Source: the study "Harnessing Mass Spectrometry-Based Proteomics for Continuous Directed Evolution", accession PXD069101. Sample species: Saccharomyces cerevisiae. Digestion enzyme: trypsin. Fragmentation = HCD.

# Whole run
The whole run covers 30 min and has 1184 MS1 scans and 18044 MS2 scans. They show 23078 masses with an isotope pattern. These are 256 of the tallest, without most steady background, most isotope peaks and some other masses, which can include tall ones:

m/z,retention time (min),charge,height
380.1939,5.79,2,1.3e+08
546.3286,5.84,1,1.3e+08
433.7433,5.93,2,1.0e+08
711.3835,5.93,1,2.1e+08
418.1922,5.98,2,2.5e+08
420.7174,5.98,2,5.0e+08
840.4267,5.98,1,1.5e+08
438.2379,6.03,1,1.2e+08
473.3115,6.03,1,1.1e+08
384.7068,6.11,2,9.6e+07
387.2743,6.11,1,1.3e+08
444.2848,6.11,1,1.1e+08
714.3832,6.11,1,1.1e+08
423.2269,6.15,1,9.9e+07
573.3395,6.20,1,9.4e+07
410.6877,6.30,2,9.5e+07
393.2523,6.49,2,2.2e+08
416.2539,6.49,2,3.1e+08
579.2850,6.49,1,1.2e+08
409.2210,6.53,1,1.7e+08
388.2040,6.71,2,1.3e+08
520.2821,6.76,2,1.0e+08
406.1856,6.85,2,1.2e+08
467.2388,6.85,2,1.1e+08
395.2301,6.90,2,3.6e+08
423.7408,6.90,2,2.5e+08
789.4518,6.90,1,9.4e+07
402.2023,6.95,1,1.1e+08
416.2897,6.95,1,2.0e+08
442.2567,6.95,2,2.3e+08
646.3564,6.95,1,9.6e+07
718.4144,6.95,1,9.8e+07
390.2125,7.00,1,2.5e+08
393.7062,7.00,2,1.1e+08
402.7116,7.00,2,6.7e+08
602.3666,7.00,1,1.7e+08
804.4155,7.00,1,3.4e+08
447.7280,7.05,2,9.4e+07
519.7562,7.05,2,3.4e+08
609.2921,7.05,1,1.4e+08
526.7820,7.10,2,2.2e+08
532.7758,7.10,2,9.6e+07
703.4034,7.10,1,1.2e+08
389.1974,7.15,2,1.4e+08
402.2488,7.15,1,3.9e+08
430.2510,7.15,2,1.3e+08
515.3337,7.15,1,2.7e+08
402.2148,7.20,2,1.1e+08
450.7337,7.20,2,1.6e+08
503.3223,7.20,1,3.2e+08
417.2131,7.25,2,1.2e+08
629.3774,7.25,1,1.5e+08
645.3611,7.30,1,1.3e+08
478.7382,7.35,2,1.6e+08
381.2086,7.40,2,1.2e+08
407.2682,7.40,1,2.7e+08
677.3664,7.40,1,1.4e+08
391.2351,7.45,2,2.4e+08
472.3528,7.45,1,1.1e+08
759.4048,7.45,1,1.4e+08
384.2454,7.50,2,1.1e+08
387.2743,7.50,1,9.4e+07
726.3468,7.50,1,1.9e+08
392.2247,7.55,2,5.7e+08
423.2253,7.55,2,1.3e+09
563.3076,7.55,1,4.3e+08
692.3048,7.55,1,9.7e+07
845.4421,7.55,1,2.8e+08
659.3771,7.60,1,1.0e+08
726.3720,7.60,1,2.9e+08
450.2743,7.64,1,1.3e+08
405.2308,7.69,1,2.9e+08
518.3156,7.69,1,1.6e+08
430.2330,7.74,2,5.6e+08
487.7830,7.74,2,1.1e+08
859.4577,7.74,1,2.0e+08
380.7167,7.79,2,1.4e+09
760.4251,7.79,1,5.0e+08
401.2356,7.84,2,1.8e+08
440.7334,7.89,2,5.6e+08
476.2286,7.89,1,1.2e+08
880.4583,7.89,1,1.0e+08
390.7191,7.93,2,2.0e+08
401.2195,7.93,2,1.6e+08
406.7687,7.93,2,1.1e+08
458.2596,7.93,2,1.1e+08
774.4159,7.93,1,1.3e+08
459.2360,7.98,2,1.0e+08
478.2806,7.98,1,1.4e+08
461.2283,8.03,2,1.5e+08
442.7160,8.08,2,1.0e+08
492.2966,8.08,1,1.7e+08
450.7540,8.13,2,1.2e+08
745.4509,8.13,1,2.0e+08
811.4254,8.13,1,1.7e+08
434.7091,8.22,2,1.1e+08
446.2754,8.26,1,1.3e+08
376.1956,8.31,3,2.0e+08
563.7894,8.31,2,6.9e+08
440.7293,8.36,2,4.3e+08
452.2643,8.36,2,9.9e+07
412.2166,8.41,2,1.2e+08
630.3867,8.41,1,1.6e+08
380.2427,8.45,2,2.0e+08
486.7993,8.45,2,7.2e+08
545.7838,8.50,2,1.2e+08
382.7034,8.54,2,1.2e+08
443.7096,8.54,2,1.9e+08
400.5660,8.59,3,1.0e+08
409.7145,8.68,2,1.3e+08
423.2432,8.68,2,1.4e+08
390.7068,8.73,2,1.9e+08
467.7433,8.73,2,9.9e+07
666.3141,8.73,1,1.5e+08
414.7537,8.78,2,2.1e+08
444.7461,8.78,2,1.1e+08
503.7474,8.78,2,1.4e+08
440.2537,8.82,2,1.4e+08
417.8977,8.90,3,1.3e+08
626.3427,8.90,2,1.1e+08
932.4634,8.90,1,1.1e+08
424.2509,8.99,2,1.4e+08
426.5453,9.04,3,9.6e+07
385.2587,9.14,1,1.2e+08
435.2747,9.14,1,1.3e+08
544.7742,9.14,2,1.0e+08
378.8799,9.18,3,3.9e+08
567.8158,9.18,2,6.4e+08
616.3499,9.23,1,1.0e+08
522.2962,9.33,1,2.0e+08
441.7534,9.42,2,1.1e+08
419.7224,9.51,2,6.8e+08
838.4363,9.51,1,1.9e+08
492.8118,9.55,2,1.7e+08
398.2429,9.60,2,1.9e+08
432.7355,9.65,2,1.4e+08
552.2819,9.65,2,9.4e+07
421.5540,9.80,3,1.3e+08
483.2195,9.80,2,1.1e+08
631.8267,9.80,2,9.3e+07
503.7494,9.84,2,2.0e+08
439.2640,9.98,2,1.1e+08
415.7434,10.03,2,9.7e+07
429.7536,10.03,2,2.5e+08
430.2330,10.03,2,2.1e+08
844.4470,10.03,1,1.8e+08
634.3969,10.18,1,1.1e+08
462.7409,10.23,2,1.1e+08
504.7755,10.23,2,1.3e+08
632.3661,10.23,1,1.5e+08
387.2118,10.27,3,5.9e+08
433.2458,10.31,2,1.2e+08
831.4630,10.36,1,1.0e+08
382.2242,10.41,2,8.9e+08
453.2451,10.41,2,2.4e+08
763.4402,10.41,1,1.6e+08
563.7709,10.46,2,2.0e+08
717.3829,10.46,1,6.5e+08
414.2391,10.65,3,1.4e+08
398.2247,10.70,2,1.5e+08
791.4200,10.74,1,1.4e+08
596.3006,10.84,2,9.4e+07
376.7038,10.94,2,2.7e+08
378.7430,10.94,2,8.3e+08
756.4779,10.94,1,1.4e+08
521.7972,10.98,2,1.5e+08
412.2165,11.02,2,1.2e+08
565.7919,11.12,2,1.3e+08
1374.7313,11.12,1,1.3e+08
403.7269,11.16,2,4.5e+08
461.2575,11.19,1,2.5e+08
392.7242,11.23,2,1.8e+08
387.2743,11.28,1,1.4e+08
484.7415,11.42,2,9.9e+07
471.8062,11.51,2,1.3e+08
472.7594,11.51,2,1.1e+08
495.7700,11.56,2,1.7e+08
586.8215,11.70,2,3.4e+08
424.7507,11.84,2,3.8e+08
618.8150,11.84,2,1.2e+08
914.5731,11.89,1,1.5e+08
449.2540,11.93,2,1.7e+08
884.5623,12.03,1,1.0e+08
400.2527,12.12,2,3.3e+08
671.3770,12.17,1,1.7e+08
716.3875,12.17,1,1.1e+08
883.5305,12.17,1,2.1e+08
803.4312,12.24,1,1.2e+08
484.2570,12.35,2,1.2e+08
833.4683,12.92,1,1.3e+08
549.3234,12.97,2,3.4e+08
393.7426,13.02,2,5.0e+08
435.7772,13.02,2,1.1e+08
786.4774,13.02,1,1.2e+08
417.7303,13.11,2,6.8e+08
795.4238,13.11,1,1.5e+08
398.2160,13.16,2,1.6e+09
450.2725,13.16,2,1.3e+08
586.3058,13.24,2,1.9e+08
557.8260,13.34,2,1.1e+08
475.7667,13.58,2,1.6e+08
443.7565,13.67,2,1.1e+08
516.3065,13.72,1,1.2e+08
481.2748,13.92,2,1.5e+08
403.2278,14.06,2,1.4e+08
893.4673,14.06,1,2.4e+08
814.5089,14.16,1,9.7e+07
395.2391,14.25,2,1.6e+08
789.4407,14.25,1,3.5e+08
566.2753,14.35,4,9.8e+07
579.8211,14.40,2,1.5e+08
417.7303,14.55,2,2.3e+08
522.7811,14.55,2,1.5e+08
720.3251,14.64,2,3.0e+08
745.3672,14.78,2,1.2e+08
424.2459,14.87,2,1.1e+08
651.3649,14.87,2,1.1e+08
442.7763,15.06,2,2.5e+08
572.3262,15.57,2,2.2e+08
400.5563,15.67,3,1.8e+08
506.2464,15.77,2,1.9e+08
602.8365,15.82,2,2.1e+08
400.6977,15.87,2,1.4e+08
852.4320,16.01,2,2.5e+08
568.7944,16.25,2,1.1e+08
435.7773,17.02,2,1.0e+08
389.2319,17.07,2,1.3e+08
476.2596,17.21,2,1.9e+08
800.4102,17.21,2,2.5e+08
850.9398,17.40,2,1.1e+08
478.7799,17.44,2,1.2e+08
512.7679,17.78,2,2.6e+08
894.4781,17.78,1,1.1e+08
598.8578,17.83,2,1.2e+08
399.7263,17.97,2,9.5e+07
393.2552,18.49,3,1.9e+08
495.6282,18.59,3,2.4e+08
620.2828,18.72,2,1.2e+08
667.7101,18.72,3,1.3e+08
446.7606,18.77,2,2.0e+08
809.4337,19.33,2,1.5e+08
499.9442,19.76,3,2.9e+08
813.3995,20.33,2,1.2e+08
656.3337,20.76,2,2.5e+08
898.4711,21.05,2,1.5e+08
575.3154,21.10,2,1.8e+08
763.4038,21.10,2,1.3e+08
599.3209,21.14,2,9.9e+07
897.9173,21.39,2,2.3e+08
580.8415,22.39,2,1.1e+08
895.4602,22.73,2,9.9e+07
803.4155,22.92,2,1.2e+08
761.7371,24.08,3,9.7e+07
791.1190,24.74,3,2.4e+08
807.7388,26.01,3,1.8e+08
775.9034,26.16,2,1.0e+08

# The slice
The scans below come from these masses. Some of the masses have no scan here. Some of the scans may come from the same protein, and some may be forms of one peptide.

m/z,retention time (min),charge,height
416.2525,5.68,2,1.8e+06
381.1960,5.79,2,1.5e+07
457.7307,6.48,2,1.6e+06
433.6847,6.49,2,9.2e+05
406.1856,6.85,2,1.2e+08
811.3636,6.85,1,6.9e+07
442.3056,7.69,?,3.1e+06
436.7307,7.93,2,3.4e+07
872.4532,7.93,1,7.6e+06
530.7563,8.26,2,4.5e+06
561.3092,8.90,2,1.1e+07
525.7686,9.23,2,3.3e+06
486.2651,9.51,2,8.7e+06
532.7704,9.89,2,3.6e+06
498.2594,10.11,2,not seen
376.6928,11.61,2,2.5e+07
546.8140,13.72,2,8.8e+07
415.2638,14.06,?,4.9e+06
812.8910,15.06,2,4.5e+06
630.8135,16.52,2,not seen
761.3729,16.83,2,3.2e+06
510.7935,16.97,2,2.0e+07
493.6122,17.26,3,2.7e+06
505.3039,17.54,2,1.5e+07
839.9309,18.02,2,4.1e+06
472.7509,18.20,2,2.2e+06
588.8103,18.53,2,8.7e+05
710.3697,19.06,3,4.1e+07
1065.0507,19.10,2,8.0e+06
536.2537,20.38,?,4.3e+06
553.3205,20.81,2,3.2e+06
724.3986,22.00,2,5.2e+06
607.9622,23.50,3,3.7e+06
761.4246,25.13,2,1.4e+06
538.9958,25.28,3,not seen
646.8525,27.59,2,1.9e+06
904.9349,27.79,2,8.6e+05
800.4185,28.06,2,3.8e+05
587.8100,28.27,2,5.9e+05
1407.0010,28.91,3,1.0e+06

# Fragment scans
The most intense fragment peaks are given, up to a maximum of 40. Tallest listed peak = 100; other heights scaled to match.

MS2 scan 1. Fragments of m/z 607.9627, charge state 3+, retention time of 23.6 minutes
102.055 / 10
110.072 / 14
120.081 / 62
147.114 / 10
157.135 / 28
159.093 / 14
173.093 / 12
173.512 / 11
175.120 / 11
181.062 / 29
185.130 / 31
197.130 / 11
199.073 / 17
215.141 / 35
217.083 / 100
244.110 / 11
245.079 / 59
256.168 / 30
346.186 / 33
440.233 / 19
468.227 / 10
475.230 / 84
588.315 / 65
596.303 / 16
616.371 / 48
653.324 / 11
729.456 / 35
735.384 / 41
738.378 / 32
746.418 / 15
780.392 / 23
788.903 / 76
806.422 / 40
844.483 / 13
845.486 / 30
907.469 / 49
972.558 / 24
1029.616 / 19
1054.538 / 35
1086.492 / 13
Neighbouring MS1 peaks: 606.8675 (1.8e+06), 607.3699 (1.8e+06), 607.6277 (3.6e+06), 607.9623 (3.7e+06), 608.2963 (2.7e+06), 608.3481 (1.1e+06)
Peak assignments: none made
Suggested sequence: unassigned
Some peaks fit a peptide that may have been co-isolated: DETGLNHFTAFIENGR [z=3] - y1 175.120, b2 245.079, y3 346.186, y4 475.230, y6 735.384, y8 907.469, y9 1054.538, b10 1086.492

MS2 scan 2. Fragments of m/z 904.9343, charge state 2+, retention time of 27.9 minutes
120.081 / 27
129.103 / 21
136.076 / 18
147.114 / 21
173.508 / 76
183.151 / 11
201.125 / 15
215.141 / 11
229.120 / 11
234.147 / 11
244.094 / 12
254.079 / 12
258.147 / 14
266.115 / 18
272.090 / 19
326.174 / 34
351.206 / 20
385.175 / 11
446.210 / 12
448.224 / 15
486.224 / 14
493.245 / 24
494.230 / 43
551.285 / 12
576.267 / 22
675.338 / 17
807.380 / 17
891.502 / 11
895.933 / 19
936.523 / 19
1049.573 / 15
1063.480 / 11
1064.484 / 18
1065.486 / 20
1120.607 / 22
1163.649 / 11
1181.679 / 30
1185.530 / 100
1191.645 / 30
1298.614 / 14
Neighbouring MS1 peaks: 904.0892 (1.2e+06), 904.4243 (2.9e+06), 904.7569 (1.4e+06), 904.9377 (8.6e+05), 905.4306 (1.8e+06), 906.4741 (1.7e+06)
Peak assignments: {"147.114": "y1 +K", "234.147": "y2 +S", "1185.530": "y9", "1298.614": "y10 +I", "129.103": "y1-H2O", "266.115": "b3-NH3", "493.245": "b5-H2O", "494.230": "b5-NH3", "895.933": "precursor-H2O 2+", "120.081": "F immonium", "136.076": "Y immonium"}
Suggested sequence: QGPLDIPENFWDYSK 90%
Protein: Uncharacterized WD repeat-containing protein YNL035C (YNL035C, P53962)

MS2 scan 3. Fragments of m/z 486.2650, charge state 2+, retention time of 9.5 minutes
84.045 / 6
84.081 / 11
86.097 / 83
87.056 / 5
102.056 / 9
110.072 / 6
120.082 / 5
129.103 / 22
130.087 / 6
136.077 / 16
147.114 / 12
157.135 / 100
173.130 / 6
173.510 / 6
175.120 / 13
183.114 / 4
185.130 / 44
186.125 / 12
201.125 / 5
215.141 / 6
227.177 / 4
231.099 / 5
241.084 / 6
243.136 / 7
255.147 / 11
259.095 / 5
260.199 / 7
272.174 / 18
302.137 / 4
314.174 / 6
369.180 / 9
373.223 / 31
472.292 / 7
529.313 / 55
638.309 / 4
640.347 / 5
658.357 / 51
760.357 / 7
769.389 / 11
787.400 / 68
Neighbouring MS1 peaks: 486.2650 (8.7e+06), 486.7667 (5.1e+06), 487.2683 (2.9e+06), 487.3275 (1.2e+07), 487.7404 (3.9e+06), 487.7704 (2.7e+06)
Peak assignments: {"175.120": "y1 +R", "272.174": "y2 +P", "373.223": "y3 +T", "472.292": "y4 +V", "529.313": "y5 +G", "658.357": "y6 +E", "787.400": "y7 +E", "185.130": "b2 +AL", "314.174": "b3 +E", "255.147": "y2-NH3", "640.347": "y6-H2O", "769.389": "y7-H2O", "157.135": "a2", "173.130": "internal VT-CO", "183.114": "internal VT-H2O", "201.125": "internal VT", "215.141": "internal LE-CO", "231.099": "internal EE-CO", "241.084": "internal EE-H2O", "243.136": "internal LE", "259.095": "internal EE", "84.045": "E-H2O immonium", "86.097": "L/I immonium", "102.056": "E immonium"}
Suggested sequence: ALEEGVTPR 99%
Protein: Methionine--tRNA ligase, cytoplasmic (MES1, P00958)

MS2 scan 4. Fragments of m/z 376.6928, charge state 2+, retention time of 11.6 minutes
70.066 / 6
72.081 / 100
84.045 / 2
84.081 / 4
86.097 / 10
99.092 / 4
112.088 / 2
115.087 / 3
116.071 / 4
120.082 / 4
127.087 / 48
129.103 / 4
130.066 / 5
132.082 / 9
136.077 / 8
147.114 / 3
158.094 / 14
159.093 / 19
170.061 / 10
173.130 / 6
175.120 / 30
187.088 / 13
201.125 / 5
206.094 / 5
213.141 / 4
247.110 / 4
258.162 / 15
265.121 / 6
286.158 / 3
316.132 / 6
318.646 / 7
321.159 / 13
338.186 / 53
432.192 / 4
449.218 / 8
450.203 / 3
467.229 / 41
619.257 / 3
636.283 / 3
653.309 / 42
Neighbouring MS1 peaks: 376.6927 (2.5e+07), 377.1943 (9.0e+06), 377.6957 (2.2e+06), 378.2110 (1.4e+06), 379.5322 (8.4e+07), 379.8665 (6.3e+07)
Peak assignments: none made
Suggested sequence: no confident match

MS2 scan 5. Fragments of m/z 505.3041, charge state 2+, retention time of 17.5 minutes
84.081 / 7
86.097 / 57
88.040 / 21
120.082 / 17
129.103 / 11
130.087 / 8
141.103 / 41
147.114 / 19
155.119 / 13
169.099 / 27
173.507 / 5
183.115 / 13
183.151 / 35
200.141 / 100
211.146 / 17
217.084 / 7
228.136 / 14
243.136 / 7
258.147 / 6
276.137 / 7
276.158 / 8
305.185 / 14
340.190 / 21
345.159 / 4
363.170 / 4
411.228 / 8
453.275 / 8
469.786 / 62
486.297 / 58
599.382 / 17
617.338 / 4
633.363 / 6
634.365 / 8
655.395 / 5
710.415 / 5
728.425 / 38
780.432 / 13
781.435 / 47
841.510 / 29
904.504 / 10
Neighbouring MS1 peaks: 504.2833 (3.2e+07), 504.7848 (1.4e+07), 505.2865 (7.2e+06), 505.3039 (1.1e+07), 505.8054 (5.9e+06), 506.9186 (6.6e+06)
Peak assignments: {"147.114": "y1 +K", "276.158": "y2 +E", "486.297": "y4 +PL", "599.382": "y5 +I", "728.425": "y6 +E", "841.510": "y7 +I", "469.786": "y8 2+ +P", "169.099": "b2 +AP", "411.228": "b4 +IE", "129.103": "y1-H2O", "130.087": "y1-NH3", "258.147": "y2-H2O", "710.415": "y6-H2O", "141.103": "a2", "183.151": "internal PI-CO", "211.146": "internal PI", "243.136": "internal IE", "340.190": "internal PIE", "453.275": "internal PIEI", "84.081": "K-NH3 immonium", "86.097": "L/I immonium"}
Suggested sequence: APIEIPLEK 99%
Protein: Protein SCP160 (SCP160, P06105)

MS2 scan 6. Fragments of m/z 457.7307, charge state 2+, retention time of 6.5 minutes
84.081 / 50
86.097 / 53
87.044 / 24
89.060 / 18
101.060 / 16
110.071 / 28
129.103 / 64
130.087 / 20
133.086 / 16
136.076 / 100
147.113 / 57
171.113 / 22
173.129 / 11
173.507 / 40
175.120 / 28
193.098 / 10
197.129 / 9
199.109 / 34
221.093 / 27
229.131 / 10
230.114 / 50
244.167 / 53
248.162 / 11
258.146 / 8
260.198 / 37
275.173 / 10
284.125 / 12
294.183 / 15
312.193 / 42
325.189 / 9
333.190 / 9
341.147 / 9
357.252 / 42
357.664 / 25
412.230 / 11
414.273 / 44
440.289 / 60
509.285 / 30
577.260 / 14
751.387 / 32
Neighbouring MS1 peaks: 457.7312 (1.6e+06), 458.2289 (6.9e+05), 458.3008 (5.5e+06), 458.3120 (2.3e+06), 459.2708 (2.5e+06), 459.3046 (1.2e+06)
Peak assignments: {"147.113": "y1 +K", "275.173": "y2 +Q", "412.230": "y3 +H", "509.285": "y4 +P", "751.387": "y7 +GAN", "221.093": "b2 +YG", "129.103": "y1-H2O", "130.087": "y1-NH3", "258.146": "y2-NH3", "193.098": "a2", "84.081": "K-NH3 immonium", "110.071": "H immonium", "136.076": "Y immonium"}
Suggested sequence: YGANPHQK 99%
Protein: Bifunctional purine biosynthesis protein ADE17 (ADE17, P38009)

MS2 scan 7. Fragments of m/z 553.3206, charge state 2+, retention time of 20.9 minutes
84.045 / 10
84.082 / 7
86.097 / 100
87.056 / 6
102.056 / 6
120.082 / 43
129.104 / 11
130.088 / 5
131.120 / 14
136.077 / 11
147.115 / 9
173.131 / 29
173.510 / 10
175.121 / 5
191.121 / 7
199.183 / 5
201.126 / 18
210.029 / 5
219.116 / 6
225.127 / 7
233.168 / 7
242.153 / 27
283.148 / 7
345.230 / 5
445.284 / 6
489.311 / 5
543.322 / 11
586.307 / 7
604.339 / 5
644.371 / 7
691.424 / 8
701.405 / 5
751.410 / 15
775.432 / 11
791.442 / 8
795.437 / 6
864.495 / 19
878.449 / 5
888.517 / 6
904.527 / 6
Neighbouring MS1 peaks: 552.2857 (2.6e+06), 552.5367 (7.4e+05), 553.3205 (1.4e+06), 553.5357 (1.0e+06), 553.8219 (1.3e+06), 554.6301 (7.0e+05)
Peak assignments: {"147.115": "y1 +K", "489.311": "y4 +IQT", "604.339": "y5 +D", "751.410": "y6 +F", "864.495": "y7 +I", "242.153": "b2 +LQ", "129.104": "y1-H2O", "130.088": "y1-NH3", "225.127": "b2-NH3", "84.045": "Q-NH3 immonium", "84.082": "K-NH3 immonium", "86.097": "L/I immonium", "120.082": "F immonium"}
Suggested sequence: LQIFDIQTK 99%
Protein: Vesicular-fusion protein SEC18 (SEC18, P18759)

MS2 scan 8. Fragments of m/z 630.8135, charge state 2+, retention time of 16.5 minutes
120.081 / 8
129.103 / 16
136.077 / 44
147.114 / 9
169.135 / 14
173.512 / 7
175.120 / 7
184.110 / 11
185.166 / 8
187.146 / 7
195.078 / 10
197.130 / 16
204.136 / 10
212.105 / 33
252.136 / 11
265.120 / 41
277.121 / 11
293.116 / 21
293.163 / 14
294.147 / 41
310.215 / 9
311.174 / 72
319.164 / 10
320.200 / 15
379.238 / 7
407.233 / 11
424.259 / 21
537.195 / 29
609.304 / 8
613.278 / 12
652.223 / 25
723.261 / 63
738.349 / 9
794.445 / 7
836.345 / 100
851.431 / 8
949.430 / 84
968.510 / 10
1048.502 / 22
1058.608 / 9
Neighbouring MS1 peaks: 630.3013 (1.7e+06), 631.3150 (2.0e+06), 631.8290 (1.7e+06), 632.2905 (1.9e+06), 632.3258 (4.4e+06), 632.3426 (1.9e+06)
Peak assignments: none made
Suggested sequence: unassigned

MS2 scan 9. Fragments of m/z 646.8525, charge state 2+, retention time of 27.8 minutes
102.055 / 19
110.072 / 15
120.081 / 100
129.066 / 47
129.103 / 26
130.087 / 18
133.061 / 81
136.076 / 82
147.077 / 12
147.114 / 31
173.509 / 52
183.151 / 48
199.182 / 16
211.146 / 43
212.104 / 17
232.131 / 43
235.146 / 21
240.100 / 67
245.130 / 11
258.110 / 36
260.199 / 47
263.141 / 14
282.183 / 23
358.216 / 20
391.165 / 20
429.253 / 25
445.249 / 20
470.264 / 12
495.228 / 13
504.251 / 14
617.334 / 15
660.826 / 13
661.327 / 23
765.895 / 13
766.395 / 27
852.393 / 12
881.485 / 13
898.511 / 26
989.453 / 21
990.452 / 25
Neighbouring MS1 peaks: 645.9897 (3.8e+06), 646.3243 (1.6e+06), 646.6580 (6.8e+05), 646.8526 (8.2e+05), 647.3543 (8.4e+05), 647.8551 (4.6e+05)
Peak assignments: {"133.061": "y1 +N", "232.131": "y2 +V", "470.264": "b4", "617.334": "b5 +F", "898.511": "b8 +PLA", "881.485": "b8-NH3", "199.182": "a2", "282.183": "internal PLA", "358.216": "internal FPL", "391.165": "internal NEF", "429.253": "internal FPLA", "445.249": "internal PLAY", "504.251": "internal LNEF", "102.055": "E immonium", "120.081": "F immonium", "136.076": "Y immonium"}
Suggested sequence: ILNEFPLAYVN 99%
Protein: Dihydroorotate dehydrogenase (fumarate) (URA1, P28272)

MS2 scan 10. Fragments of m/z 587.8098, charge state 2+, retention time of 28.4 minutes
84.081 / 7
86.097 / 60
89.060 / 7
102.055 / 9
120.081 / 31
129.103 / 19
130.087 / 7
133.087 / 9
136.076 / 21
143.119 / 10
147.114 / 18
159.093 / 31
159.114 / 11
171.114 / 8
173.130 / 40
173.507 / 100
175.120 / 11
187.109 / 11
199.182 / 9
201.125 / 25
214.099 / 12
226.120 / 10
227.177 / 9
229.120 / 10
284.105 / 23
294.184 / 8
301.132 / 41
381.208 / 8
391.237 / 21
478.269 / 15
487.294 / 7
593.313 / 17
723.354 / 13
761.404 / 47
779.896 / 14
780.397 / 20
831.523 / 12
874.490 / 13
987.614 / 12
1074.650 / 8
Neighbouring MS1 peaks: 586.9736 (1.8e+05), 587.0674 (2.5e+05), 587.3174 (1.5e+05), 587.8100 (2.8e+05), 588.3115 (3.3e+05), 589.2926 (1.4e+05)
Peak assignments: {"147.114": "y1 +K", "294.184": "y2 +F", "391.237": "y3 +P", "478.269": "y4 +S", "761.404": "y6 +PW", "381.208": "y6 2+", "874.490": "y7 +L", "301.132": "b2 +WN", "129.103": "y1-H2O", "130.087": "y1-NH3", "284.105": "b2-NH3", "84.081": "K-NH3 immonium", "86.097": "L/I immonium", "120.081": "F immonium", "159.093": "W immonium"}
Suggested sequence: WNLPWSPFK 99%
Protein: Translation initiation factor eIF2B subunit epsilon (GCD6, P32501)

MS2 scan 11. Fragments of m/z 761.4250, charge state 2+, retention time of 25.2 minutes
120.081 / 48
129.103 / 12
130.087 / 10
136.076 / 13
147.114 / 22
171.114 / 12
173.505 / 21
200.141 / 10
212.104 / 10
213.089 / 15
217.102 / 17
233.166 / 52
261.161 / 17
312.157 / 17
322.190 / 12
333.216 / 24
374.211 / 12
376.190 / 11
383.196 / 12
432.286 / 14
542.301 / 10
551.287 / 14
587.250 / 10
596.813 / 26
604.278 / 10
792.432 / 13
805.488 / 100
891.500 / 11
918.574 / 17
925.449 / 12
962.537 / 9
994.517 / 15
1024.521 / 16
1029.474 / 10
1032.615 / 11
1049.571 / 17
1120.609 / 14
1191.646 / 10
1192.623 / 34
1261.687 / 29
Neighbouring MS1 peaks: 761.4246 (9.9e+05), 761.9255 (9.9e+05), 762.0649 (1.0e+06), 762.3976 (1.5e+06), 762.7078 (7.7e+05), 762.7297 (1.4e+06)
Peak assignments: {"147.114": "y1 +K", "333.216": "y3 +SV", "432.286": "y4 +V", "805.488": "y7 +PYL", "918.574": "y8 +L", "1032.615": "y9 +N", "1261.687": "y11 +DN", "261.161": "b2 +LF", "376.190": "b3 +D", "604.278": "b5 +NN", "129.103": "y1-H2O", "130.087": "y1-NH3", "587.250": "b5-NH3", "233.166": "a2", "374.211": "internal LPY", "120.081": "F immonium", "136.076": "Y immonium"}
Suggested sequence: LFDNNLPYLVSVK 99%
Protein: DNA mismatch repair protein HSM3 (HSM3, P38348)

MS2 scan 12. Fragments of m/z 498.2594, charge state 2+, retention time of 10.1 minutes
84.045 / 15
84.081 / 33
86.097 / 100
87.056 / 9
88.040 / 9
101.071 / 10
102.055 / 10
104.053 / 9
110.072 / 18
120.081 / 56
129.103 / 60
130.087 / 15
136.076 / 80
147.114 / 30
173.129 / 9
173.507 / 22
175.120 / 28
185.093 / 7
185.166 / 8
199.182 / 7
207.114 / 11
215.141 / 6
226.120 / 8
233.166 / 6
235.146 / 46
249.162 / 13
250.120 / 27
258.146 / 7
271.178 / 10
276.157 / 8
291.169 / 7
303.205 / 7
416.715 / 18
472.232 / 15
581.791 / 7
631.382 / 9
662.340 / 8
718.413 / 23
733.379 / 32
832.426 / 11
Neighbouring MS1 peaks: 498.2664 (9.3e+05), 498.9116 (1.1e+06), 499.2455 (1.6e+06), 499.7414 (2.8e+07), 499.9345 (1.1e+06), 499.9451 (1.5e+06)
Peak assignments: {"147.114": "y1 +K", "276.157": "y2 +E", "662.340": "y6", "733.379": "y7 +A", "129.103": "y1-H2O", "130.087": "y1-NH3", "258.146": "y2-H2O", "235.146": "a2", "215.141": "internal IT", "84.045": "E-H2O immonium", "84.081": "K-NH3 immonium", "86.097": "L/I immonium", "88.040": "D immonium", "102.055": "E immonium", "136.076": "Y immonium"}
Suggested sequence: YVAGITDEK 99%
Protein: Farnesyl pyrophosphate synthase (ERG20, P08524)

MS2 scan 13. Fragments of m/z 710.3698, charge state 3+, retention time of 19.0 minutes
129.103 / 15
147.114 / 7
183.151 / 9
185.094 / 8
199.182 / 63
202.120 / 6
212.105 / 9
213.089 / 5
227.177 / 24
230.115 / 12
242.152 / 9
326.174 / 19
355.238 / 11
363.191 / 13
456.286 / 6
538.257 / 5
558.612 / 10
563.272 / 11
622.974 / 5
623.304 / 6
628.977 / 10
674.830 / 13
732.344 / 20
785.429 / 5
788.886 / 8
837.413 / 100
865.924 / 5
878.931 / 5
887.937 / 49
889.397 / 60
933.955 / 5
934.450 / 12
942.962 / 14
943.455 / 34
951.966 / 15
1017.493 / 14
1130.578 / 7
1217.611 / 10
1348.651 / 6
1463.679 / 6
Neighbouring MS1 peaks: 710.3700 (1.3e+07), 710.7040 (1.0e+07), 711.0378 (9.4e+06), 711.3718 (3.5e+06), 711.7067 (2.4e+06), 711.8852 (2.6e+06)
Peak assignments: {"147.114": "y1 +K", "363.191": "y3 +SE", "563.272": "y5 +AE", "889.397": "y8 +PND", "1017.493": "y9 +K", "1130.578": "y10 +L", "1217.611": "y11 +S", "1348.651": "y12 +M", "674.830": "y12 2+", "1463.679": "y13 +D", "732.344": "y13 2+", "788.886": "y14 2+ +I", "837.413": "y15 2+ +P", "887.937": "y16 2+ +T", "951.966": "y17 2+ +Q", "227.177": "b2 +LL", "355.238": "b3 +Q", "456.286": "b4 +T", "129.103": "y1-H2O", "878.931": "y16-H2O 2+", "942.962": "y17-H2O 2+", "943.455": "y17-NH3 2+", "199.182": "a2", "202.120": "internal QT-CO", "212.105": "internal PN", "230.115": "internal QT", "242.152": "internal LQ", "326.174": "internal PID"}
Suggested sequence: LLQTPIDMSLKPNDAESEK 99%
Protein: Pyruvate decarboxylase isozyme 1 (PDC1, P06169)

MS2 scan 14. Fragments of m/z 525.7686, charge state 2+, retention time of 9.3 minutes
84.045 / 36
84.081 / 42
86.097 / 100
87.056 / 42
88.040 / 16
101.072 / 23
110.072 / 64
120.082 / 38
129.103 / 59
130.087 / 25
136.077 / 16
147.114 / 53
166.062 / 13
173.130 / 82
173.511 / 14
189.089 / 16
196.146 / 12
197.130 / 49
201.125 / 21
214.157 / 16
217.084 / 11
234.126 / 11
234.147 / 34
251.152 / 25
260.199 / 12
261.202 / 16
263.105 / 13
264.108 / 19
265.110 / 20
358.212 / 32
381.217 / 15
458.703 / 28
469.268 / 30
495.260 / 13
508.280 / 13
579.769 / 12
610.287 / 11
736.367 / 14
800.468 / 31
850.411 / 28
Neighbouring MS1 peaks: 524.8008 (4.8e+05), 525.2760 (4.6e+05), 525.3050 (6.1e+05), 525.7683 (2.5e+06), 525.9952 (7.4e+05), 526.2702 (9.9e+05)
Peak assignments: {"147.114": "y1 +K", "358.212": "y4 +PGG", "736.367": "y7 +YNT", "850.411": "y8 +N", "201.125": "b2 +SL", "129.103": "y1-H2O", "130.087": "y1-NH3", "173.130": "a2", "84.081": "K-NH3 immonium", "86.097": "L/I immonium", "87.056": "N immonium", "136.077": "Y immonium"}
Suggested sequence: SLNYNTPGGK 75%
Protein: Farnesyl pyrophosphate synthase (ERG20, P08524), if the peptide is right

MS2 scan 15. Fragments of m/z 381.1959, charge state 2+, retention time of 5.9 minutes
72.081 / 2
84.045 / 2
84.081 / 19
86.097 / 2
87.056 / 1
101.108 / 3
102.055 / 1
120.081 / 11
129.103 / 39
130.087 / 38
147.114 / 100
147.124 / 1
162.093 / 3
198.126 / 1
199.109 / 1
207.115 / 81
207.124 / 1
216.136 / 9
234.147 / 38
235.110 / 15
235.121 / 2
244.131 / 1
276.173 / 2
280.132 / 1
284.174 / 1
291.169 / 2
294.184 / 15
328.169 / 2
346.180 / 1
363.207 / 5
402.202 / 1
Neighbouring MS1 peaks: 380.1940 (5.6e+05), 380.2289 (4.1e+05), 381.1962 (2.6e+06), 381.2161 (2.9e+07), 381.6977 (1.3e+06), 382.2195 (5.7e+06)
Peak assignments: {"147.114": "y1 +K", "291.169": "y3 +SG", "129.103": "y1-H2O", "130.087": "y1-NH3", "402.202": "y4-NH3", "102.055": "a1", "72.081": "V immonium", "84.045": "E-H2O immonium", "84.081": "K-NH3 immonium", "87.056": "N immonium", "101.108": "K immonium"}
Suggested sequence: ENVQSGK 70%
Protein: Inosine-5'-monophosphate dehydrogenase 3 (IMD3, P50095) (or a close relative), if the peptide is right

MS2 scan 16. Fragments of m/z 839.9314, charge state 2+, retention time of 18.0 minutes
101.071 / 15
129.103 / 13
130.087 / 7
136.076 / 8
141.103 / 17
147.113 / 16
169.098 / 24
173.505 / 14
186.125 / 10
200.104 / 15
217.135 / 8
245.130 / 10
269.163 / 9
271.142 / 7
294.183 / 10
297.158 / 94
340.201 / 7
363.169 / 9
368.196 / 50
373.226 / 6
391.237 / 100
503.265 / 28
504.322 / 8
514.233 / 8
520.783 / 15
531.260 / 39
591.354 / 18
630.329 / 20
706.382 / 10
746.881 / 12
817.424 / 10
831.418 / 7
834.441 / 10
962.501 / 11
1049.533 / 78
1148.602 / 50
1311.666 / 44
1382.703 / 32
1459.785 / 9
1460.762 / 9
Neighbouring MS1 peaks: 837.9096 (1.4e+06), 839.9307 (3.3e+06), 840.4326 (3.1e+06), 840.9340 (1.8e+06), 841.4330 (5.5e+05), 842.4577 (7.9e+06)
Peak assignments: {"147.113": "y1 +K", "294.183": "y2 +F", "391.237": "y3 +P", "504.322": "y4 +L", "591.354": "y5 +S", "706.382": "y6 +D", "834.441": "y7 +Q", "962.501": "y8 +Q", "1049.533": "y9 +S", "1148.602": "y10 +V", "1311.666": "y11 +Y", "1382.703": "y12 +A", "169.098": "b2 +PA", "297.158": "b3 +Q", "368.196": "b4 +A", "531.260": "b5 +Y", "630.329": "b6 +V", "129.103": "y1-H2O", "130.087": "y1-NH3", "373.226": "y3-H2O", "746.881": "y13-H2O 2+", "514.233": "b5-NH3", "141.103": "a2", "269.163": "a3", "340.201": "a4", "503.265": "a5", "831.418": "precursor-NH3 2+", "200.104": "internal AQ", "217.135": "internal PF-CO", "245.130": "internal PF", "271.142": "internal AQA", "363.169": "internal QAY", "101.071": "Q immonium", "136.076": "Y immonium"}
Suggested sequence: PAQAYVSQQDSLPFK 99%
Protein: Bifunctional purine biosynthesis protein ADE17 (ADE17, P38009)

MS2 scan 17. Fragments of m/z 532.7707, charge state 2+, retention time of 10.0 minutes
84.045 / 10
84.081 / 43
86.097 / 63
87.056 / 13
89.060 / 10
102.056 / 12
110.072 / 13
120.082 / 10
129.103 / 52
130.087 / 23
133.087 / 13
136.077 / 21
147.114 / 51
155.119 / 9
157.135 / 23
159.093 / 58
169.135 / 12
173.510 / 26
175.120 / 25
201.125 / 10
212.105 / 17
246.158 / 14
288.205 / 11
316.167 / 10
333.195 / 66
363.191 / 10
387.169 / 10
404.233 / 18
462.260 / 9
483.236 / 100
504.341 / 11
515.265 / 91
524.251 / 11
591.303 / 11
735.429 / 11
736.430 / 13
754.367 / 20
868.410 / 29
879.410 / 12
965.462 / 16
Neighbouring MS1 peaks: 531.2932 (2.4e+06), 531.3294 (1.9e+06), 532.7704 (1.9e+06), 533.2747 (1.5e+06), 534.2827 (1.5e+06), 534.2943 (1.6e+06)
Peak assignments: {"147.114": "y1 +K", "363.191": "y3 +SE", "462.260": "y4 +V", "591.303": "y5 +E", "754.367": "y6 +Y", "868.410": "y7 +N", "965.462": "y8 +P", "483.236": "y8 2+", "129.103": "y1-H2O", "130.087": "y1-NH3", "169.135": "a2", "84.045": "E-H2O immonium", "84.081": "K-NH3 immonium", "87.056": "N immonium", "102.056": "E immonium", "136.077": "Y immonium"}
Suggested sequence: VPNYEVSEK 99%
Protein: 26S proteasome regulatory subunit RPN7 (RPN7, Q06103)

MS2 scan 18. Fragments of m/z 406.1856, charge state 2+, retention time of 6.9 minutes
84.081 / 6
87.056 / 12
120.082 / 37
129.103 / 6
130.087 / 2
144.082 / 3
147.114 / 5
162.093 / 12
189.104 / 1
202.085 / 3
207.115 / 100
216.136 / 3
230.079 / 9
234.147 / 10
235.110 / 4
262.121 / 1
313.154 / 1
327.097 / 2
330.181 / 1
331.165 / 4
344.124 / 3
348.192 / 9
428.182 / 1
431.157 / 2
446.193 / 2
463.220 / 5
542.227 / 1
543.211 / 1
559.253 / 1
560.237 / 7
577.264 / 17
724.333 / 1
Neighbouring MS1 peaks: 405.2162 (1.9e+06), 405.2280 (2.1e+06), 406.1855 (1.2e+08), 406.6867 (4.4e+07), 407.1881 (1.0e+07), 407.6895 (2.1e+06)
Peak assignments: {"147.114": "y1 +K", "234.147": "y2 +S", "348.192": "y3 +N", "463.220": "y4 +D", "577.264": "y5 +N", "724.333": "y6 +F", "235.110": "b2 +SF", "129.103": "y1-H2O", "130.087": "y1-NH3", "216.136": "y2-H2O", "330.181": "y3-H2O", "331.165": "y3-NH3", "446.193": "y4-NH3", "559.253": "y5-H2O", "560.237": "y5-NH3", "207.115": "a2", "202.085": "internal NS", "230.079": "internal ND", "262.121": "internal FN", "344.124": "internal NDN", "431.157": "internal NDNS", "84.081": "K-NH3 immonium", "87.056": "N immonium", "120.082": "F immonium"}
Suggested sequence: SFNDNSK 99%
Protein: Pyruvate decarboxylase isozyme 1 (PDC1, P06169)

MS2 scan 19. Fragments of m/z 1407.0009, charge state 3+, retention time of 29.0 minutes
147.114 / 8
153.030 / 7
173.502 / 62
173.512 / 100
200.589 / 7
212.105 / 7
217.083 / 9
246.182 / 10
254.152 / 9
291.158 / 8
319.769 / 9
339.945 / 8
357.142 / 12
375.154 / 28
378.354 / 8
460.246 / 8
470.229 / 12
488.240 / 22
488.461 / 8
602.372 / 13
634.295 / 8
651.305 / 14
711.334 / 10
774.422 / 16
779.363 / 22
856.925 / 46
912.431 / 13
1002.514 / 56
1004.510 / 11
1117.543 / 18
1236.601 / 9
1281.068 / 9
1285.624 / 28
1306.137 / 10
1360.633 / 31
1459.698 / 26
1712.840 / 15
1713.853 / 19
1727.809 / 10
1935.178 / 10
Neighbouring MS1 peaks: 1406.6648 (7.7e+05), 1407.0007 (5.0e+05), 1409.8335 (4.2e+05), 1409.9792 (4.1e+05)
Peak assignments: none made
Suggested sequence: none found

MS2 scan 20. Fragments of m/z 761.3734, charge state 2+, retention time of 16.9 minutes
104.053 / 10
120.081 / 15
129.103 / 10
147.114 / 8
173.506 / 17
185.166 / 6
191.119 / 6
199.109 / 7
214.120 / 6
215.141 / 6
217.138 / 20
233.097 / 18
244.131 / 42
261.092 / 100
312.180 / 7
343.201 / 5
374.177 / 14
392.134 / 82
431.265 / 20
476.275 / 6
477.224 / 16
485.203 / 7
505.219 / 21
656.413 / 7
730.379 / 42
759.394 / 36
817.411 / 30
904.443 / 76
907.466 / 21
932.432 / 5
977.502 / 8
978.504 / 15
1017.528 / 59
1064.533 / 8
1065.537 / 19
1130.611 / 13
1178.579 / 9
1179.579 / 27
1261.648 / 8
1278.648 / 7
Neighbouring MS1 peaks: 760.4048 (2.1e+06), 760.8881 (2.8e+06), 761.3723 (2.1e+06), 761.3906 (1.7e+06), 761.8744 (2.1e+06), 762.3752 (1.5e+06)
Peak assignments: {"147.114": "y1 +K", "431.265": "y4 +GQV", "730.379": "y7 +PSD", "817.411": "y8 +S", "904.443": "y9 +S", "1017.528": "y10 +I", "1130.611": "y11 +I", "1261.648": "y12 +M", "261.092": "b2 +ME", "392.134": "b3 +M", "505.219": "b4 +I", "129.103": "y1-H2O", "233.097": "a2", "477.224": "a4", "374.177": "internal EMI", "485.203": "internal PSDGQ", "104.053": "M immonium"}
Suggested sequence: MEMIISSPSDGQVK 99%
Protein: Pyruvate carboxylase 1 (PYC1, P11154)

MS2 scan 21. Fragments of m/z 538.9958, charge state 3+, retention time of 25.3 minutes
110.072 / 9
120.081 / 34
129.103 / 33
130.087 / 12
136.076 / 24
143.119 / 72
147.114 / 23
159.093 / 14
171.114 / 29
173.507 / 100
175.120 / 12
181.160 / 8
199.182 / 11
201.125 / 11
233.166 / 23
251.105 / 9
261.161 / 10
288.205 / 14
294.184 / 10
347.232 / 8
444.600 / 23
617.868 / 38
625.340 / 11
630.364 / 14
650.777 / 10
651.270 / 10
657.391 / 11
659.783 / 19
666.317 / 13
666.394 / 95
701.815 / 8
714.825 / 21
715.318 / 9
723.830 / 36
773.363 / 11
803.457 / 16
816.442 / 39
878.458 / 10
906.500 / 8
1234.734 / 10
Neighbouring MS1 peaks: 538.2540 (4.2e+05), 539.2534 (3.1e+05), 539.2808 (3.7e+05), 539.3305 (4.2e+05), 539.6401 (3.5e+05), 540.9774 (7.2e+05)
Peak assignments: {"147.114": "y1 +K", "294.184": "y2 +F", "625.340": "y5 +PSF", "1234.734": "y11", "617.868": "y11 2+", "666.394": "y12 2+ +P", "444.600": "y12 3+", "171.114": "b2 +GL", "129.103": "y1-H2O", "130.087": "y1-NH3", "657.391": "y12-H2O 2+", "143.119": "a2", "120.081": "F immonium"}
Suggested sequence: GLIPPGTLLKPSFFK 90%
Protein: Large ribosomal subunit protein uL3m (MRPL9, P31334)

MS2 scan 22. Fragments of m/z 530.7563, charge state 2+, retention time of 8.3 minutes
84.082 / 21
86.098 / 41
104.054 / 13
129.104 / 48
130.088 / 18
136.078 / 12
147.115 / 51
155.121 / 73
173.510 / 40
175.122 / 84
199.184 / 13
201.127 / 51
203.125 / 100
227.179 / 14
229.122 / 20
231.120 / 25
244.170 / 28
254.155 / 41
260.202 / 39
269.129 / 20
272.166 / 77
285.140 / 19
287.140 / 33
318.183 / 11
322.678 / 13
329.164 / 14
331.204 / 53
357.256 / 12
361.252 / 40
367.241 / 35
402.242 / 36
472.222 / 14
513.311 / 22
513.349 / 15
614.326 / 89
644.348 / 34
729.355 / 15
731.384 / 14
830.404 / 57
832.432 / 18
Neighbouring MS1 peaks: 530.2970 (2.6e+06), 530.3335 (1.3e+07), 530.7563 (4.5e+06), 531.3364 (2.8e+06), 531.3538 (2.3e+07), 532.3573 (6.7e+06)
Peak assignments: {"147.115": "y1 +K", "331.204": "y3 +PS", "402.242": "y4 +A", "614.326": "y6 +PD", "729.355": "y7 +D", "830.404": "y8 +T", "231.120": "b2 +VM", "129.104": "y1-H2O", "130.088": "y1-NH3", "472.222": "y9-H2O 2+", "203.125": "a2", "84.082": "K-NH3 immonium", "104.054": "M immonium"}
Suggested sequence: VMTDPDAPSK 99%
Protein: Carboxypeptidase Y inhibitor (TFS1, P14306)

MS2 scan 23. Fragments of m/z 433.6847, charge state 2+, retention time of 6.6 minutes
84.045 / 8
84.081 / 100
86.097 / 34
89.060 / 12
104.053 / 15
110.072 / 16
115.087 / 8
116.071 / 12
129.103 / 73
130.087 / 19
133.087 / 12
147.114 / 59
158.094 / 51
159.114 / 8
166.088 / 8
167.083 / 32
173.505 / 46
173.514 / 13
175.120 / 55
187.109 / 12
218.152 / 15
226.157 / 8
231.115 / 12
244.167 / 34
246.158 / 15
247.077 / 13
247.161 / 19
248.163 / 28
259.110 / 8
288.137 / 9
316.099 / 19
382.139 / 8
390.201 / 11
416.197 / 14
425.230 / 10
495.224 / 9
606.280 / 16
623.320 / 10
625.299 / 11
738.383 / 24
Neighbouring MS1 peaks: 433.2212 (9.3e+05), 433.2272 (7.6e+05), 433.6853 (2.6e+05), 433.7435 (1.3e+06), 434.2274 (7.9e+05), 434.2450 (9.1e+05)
Peak assignments: {"147.114": "y1 +K", "390.201": "y3 +NE", "606.280": "y5 +SE", "129.103": "y1-H2O", "130.087": "y1-NH3", "84.045": "E-H2O immonium", "84.081": "K-NH3 immonium", "104.053": "M immonium"}
Suggested sequence: EMSENEK 90%
Protein: Translocation protein SEC66 (SEC66, P33754)

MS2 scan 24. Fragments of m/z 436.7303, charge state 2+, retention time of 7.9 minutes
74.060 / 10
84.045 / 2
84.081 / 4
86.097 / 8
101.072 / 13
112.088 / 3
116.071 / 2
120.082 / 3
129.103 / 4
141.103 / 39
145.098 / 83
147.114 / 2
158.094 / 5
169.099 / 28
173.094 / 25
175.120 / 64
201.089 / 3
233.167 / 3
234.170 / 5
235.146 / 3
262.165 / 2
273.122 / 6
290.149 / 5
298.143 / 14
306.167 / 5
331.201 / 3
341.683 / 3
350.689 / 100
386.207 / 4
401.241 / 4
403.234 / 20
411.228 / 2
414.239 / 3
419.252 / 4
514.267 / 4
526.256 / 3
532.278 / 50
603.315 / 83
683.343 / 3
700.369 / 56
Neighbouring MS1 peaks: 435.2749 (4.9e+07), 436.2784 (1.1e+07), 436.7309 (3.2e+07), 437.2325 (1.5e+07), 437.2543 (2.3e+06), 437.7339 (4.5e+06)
Peak assignments: {"175.120": "y1 +R", "290.149": "y2 +D", "403.234": "y3 +I", "532.278": "y4 +E", "603.315": "y5 +A", "700.369": "y6 +P", "350.689": "y6 2+", "386.207": "y7 2+ +A", "173.094": "b2 +TA", "158.094": "y1-NH3", "273.122": "y2-NH3", "514.267": "y4-H2O", "683.343": "y6-NH3", "341.683": "y6-H2O 2+", "74.060": "a1", "145.098": "a2", "141.103": "internal AP-CO", "169.099": "internal AP", "201.089": "internal AE", "298.143": "internal PAE", "411.228": "internal PAEI", "526.256": "internal PAEID", "84.045": "E-H2O immonium", "86.097": "L/I immonium", "112.088": "R-NH3 immonium"}
Suggested sequence: TAPAEIDR 99%
Protein: Pyruvate decarboxylase isozyme 1 (PDC1, P06169)

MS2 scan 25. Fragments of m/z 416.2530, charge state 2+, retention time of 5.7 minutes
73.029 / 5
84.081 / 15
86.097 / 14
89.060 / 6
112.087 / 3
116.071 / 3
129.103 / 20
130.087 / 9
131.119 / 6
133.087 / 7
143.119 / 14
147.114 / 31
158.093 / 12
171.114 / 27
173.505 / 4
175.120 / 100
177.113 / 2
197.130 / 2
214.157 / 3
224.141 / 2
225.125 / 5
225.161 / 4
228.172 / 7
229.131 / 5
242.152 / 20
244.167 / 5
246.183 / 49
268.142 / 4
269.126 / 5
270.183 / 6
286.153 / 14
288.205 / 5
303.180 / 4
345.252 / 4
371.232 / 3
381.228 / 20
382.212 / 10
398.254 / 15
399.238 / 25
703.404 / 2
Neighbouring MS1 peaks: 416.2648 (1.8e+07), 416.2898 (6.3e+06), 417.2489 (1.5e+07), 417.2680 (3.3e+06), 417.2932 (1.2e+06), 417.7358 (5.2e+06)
Peak assignments: {"147.114": "y1 +K", "246.183": "y2 +V", "345.252": "y3 +V", "703.404": "y6 +KDD", "129.103": "y1-H2O", "130.087": "y1-NH3", "228.172": "y2-H2O", "84.081": "K-NH3 immonium"}
Suggested sequence: KKDDVVK 98%
Protein: V-type proton ATPase subunit G (VMA10, P48836)

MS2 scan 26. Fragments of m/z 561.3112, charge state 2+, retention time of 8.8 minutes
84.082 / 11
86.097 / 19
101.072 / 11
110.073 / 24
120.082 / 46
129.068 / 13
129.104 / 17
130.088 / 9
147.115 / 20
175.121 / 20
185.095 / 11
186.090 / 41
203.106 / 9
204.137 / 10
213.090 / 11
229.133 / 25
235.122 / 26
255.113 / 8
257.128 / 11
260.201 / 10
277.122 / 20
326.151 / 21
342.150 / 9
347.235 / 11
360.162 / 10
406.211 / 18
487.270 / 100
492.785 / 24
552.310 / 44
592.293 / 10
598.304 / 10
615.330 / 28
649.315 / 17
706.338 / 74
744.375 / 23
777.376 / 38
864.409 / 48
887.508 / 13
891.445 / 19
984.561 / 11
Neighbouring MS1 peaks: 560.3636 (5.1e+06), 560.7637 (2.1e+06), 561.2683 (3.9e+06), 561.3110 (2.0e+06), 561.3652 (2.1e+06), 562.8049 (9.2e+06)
Peak assignments: {"147.115": "y1 +K", "204.137": "y2 +G", "887.508": "y10", "984.561": "y11 +P", "492.785": "y11 2+", "235.122": "b2 +HP", "129.104": "y1-H2O", "130.088": "y1-NH3", "552.310": "precursor-H2O 2+", "84.082": "K-NH3 immonium", "86.097": "L/I immonium", "110.073": "H immonium"}
Suggested sequence: HPGLGNSIAAGK 90%
Protein: m7GpppX diphosphatase (DCS1, Q06151)
Likely interfering peptide: AGGASAGGWGSSR [z=2] - b2 129.068, y1 175.121, b3 186.090, b4 257.128, y4 406.211, y5 592.293, y6 649.315, y7 706.338, y8 777.376, y9 864.409

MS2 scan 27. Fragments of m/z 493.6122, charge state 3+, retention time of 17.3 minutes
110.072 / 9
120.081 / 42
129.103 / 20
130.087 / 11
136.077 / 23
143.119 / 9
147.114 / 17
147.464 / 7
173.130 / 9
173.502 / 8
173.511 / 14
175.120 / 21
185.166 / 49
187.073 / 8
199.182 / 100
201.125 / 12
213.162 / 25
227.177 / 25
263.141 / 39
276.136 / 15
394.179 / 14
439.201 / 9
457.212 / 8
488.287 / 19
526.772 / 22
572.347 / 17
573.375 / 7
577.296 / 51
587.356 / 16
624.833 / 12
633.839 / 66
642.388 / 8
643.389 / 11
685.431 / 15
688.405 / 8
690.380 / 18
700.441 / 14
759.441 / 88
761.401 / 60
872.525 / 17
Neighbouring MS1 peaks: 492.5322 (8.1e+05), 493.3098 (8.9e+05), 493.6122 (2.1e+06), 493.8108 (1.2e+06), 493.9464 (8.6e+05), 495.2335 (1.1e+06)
Peak assignments: {"175.120": "y1 +R", "761.401": "y6", "526.772": "y9 2+ +GPH", "577.296": "y10 2+ +T", "633.839": "y11 2+ +L", "690.380": "y12 2+ +L", "213.162": "b2 +VL", "624.833": "y11-H2O 2+", "185.166": "a2", "110.072": "H immonium", "120.081": "F immonium"}
Suggested sequence: VLLTGPHPEFNVR 99%
Protein: Biotin--protein ligase (BPL1, P48445)

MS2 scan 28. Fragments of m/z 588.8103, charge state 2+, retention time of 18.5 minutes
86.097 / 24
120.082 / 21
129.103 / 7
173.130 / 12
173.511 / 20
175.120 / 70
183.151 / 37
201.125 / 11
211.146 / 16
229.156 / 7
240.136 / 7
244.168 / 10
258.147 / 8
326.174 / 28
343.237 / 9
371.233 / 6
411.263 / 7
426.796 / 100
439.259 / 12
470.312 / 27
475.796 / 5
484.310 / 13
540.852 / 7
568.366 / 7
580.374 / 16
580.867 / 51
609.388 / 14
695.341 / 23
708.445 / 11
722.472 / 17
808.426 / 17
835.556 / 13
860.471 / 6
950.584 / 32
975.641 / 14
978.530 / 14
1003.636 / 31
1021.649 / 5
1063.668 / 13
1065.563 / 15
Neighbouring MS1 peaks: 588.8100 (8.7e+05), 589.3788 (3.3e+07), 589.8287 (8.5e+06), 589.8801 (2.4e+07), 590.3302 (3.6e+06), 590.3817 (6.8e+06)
Peak assignments: {"175.120": "y1 +R", "201.125": "b2 +SL", "173.130": "a2", "86.097": "L/I immonium"}
Suggested sequence: SLTENVLNMR 60%
Protein: Geranylgeranyl transferase type-2 subunit alpha (BET4, Q00618), if the peptide is right

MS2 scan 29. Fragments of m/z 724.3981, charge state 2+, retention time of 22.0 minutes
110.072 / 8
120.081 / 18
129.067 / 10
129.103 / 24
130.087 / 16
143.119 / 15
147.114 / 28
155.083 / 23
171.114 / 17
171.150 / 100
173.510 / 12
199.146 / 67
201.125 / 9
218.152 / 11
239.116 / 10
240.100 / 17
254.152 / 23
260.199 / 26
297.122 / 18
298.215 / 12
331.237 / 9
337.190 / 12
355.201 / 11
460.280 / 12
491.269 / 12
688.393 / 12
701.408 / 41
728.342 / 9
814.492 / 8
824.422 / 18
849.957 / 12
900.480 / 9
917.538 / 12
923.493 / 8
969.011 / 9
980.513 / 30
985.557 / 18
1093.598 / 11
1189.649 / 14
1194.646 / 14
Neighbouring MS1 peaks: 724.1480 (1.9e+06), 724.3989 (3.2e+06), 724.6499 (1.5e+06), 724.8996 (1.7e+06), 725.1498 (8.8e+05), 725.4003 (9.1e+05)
Peak assignments: {"147.114": "y1 +K", "260.199": "y2 +L", "331.237": "y3 +A", "824.422": "y8", "923.493": "y9 +V", "980.513": "y10 +G", "1093.598": "y11 +L", "1194.646": "y12 +T", "155.083": "b2 +PG", "254.152": "b3 +V", "355.201": "b4 +T", "129.103": "y1-H2O", "130.087": "y1-NH3", "337.190": "b4-H2O", "120.081": "F immonium"}
Suggested sequence: PGVTLGVGSSFDALK 99%
Protein: Non-selective voltage-gated ion channel 1 (POR1, P04840)

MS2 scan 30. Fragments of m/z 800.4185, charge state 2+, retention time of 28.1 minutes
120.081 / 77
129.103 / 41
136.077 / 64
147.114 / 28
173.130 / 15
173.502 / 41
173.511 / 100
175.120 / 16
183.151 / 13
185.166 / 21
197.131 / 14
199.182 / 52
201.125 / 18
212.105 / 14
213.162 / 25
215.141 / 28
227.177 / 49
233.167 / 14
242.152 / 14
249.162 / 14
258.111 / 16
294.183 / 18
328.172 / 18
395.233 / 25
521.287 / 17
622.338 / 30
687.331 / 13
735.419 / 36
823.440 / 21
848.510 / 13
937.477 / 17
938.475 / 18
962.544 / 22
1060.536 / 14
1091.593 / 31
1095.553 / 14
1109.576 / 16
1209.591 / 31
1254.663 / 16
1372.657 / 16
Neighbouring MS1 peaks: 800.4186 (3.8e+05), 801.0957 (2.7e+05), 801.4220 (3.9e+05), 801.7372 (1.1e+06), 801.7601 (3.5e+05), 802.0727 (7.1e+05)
Peak assignments: {"175.120": "y1 +R", "521.287": "y5", "622.338": "y6 +T", "735.419": "y7 +L", "848.510": "y8 +L", "962.544": "y9 +N", "1091.593": "y10 +E", "1254.663": "y11 +Y", "215.141": "b2 +LT", "197.131": "b2-H2O", "328.172": "b3-H2O", "120.081": "F immonium", "136.077": "Y immonium"}
Suggested sequence: LTMYENLLTGAFAR 99%
Protein: Mitochondrial glycine transporter (HEM25, Q07534) (or a close relative)

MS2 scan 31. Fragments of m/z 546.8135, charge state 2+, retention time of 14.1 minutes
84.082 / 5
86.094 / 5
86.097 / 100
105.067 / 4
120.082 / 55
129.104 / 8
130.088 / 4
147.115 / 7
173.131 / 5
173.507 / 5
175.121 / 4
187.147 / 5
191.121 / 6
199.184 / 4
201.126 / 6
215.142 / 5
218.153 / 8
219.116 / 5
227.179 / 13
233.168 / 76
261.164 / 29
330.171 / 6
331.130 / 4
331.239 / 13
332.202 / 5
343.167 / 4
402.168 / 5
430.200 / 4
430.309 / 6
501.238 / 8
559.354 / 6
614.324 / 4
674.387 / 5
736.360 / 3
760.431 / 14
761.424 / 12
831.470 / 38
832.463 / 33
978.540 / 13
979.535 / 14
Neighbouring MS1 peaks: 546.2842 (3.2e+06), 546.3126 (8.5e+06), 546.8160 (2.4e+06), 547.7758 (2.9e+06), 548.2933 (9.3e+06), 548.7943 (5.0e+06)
Peak assignments: {"147.115": "y1 +K", "832.463": "y7", "979.535": "y8 +F", "261.164": "b2 +IF", "736.360": "b6", "129.104": "y1-H2O", "130.088": "y1-NH3", "233.168": "a2", "84.082": "K-NH3 immonium", "86.097": "L/I immonium", "120.082": "F immonium"}
Suggested sequence: IFLM[Oxidation]QSPLK 40%
Protein: Target of rapamycin complex 1 subunit KOG1 (KOG1, P38873), if the peptide is right

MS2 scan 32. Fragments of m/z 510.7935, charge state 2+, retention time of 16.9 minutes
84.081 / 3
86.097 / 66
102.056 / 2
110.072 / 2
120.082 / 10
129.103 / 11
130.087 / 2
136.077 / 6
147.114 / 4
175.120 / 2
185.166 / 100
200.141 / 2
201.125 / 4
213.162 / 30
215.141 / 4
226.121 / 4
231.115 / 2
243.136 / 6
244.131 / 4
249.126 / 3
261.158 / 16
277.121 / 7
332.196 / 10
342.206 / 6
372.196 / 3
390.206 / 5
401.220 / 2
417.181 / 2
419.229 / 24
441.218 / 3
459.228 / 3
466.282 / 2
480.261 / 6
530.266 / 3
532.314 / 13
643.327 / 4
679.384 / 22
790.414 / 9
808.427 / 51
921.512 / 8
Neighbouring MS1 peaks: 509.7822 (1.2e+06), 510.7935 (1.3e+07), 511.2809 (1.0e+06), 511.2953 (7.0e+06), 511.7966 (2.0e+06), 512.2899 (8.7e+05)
Peak assignments: {"147.114": "y1 +K", "261.158": "y2 +N", "332.196": "y3 +A", "419.229": "y4 +S", "532.314": "y5 +L", "679.384": "y6 +F", "808.427": "y7 +E", "921.512": "y8 +I", "213.162": "b2 +VI", "342.206": "b3 +E", "129.103": "y1-H2O", "130.087": "y1-NH3", "244.131": "y2-NH3", "401.220": "y4-H2O", "790.414": "y7-H2O", "185.166": "a2", "201.125": "internal LS", "215.141": "internal IE-CO", "243.136": "internal IE", "249.126": "internal EF-CO", "277.121": "internal EF", "372.196": "internal IEF-H2O", "390.206": "internal IEF", "84.081": "K-NH3 immonium", "86.097": "L/I immonium", "102.056": "E immonium", "120.082": "F immonium"}
Suggested sequence: VIEFLSANK 99%
Protein: Heat shock protein 60, mitochondrial (HSP60, P19882)

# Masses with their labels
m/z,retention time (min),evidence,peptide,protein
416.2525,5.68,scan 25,KKDDVVK,VMA10
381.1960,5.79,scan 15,ENVQSGK (uncertain),"IMD3 (or a close relative), if the peptide is right"
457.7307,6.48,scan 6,YGANPHQK,ADE17
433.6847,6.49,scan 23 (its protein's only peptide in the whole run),EMSENEK,SEC66 (rests on one peptide)
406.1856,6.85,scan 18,SFNDNSK,PDC1
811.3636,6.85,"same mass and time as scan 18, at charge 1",SFNDNSK,PDC1
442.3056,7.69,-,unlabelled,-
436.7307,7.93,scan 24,TAPAEIDR,PDC1
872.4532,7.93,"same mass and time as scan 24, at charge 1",TAPAEIDR,PDC1
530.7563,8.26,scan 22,VMTDPDAPSK,TFS1
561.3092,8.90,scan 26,HPGLGNSIAAGK,DCS1
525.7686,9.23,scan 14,SLNYNTPGGK (uncertain),"ERG20, if the peptide is right"
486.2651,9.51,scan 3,ALEEGVTPR,MES1
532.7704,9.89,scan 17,VPNYEVSEK,RPN7
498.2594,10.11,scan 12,YVAGITDEK,ERG20
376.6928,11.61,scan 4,unlabelled,-
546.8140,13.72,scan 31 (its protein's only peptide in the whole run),IFLM[Oxidation]QSPLK (only a guess),"KOG1, if the peptide is right (rests on one peptide)"
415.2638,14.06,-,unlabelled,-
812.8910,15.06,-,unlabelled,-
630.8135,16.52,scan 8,unlabelled,-
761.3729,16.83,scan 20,MEMIISSPSDGQVK,PYC1
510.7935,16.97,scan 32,VIEFLSANK,HSP60
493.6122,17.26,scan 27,VLLTGPHPEFNVR,BPL1
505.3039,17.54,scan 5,APIEIPLEK,SCP160
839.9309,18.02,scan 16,PAQAYVSQQDSLPFK,ADE17
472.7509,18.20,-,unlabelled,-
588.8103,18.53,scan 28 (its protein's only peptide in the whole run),SLTENVLNMR (uncertain),"BET4, if the peptide is right (rests on one peptide)"
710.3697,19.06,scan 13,LLQTPIDMSLKPNDAESEK,PDC1
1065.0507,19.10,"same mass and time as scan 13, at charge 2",LLQTPIDMSLKPNDAESEK,PDC1
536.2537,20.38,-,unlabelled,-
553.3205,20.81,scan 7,LQIFDIQTK,SEC18
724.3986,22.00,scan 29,PGVTLGVGSSFDALK,POR1
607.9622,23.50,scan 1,unlabelled,-
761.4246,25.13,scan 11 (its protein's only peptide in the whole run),LFDNNLPYLVSVK,HSM3 (rests on one peptide)
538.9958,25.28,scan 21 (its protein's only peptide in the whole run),GLIPPGTLLKPSFFK,MRPL9 (rests on one peptide)
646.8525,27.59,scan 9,ILNEFPLAYVN,URA1
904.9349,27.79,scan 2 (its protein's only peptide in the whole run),QGPLDIPENFWDYSK,YNL035C (rests on one peptide)
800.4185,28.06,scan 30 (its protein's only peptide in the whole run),LTMYENLLTGAFAR,HEM25 (or a close relative) (rests on one peptide)
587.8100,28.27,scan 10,WNLPWSPFK,GCD6
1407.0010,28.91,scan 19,unlabelled,-

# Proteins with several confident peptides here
- Scans 6 and 16: 2 peptides of Bifunctional purine biosynthesis protein ADE17 (ADE17, P38009). These scans cover residues 207-229 of its 592 residues.
- Scans 13, 18 and 24: 3 peptides of Pyruvate decarboxylase isozyme 1 (PDC1, P06169). These scans cover residues 144-151, 180-198 and 526-532 of its 563 residues.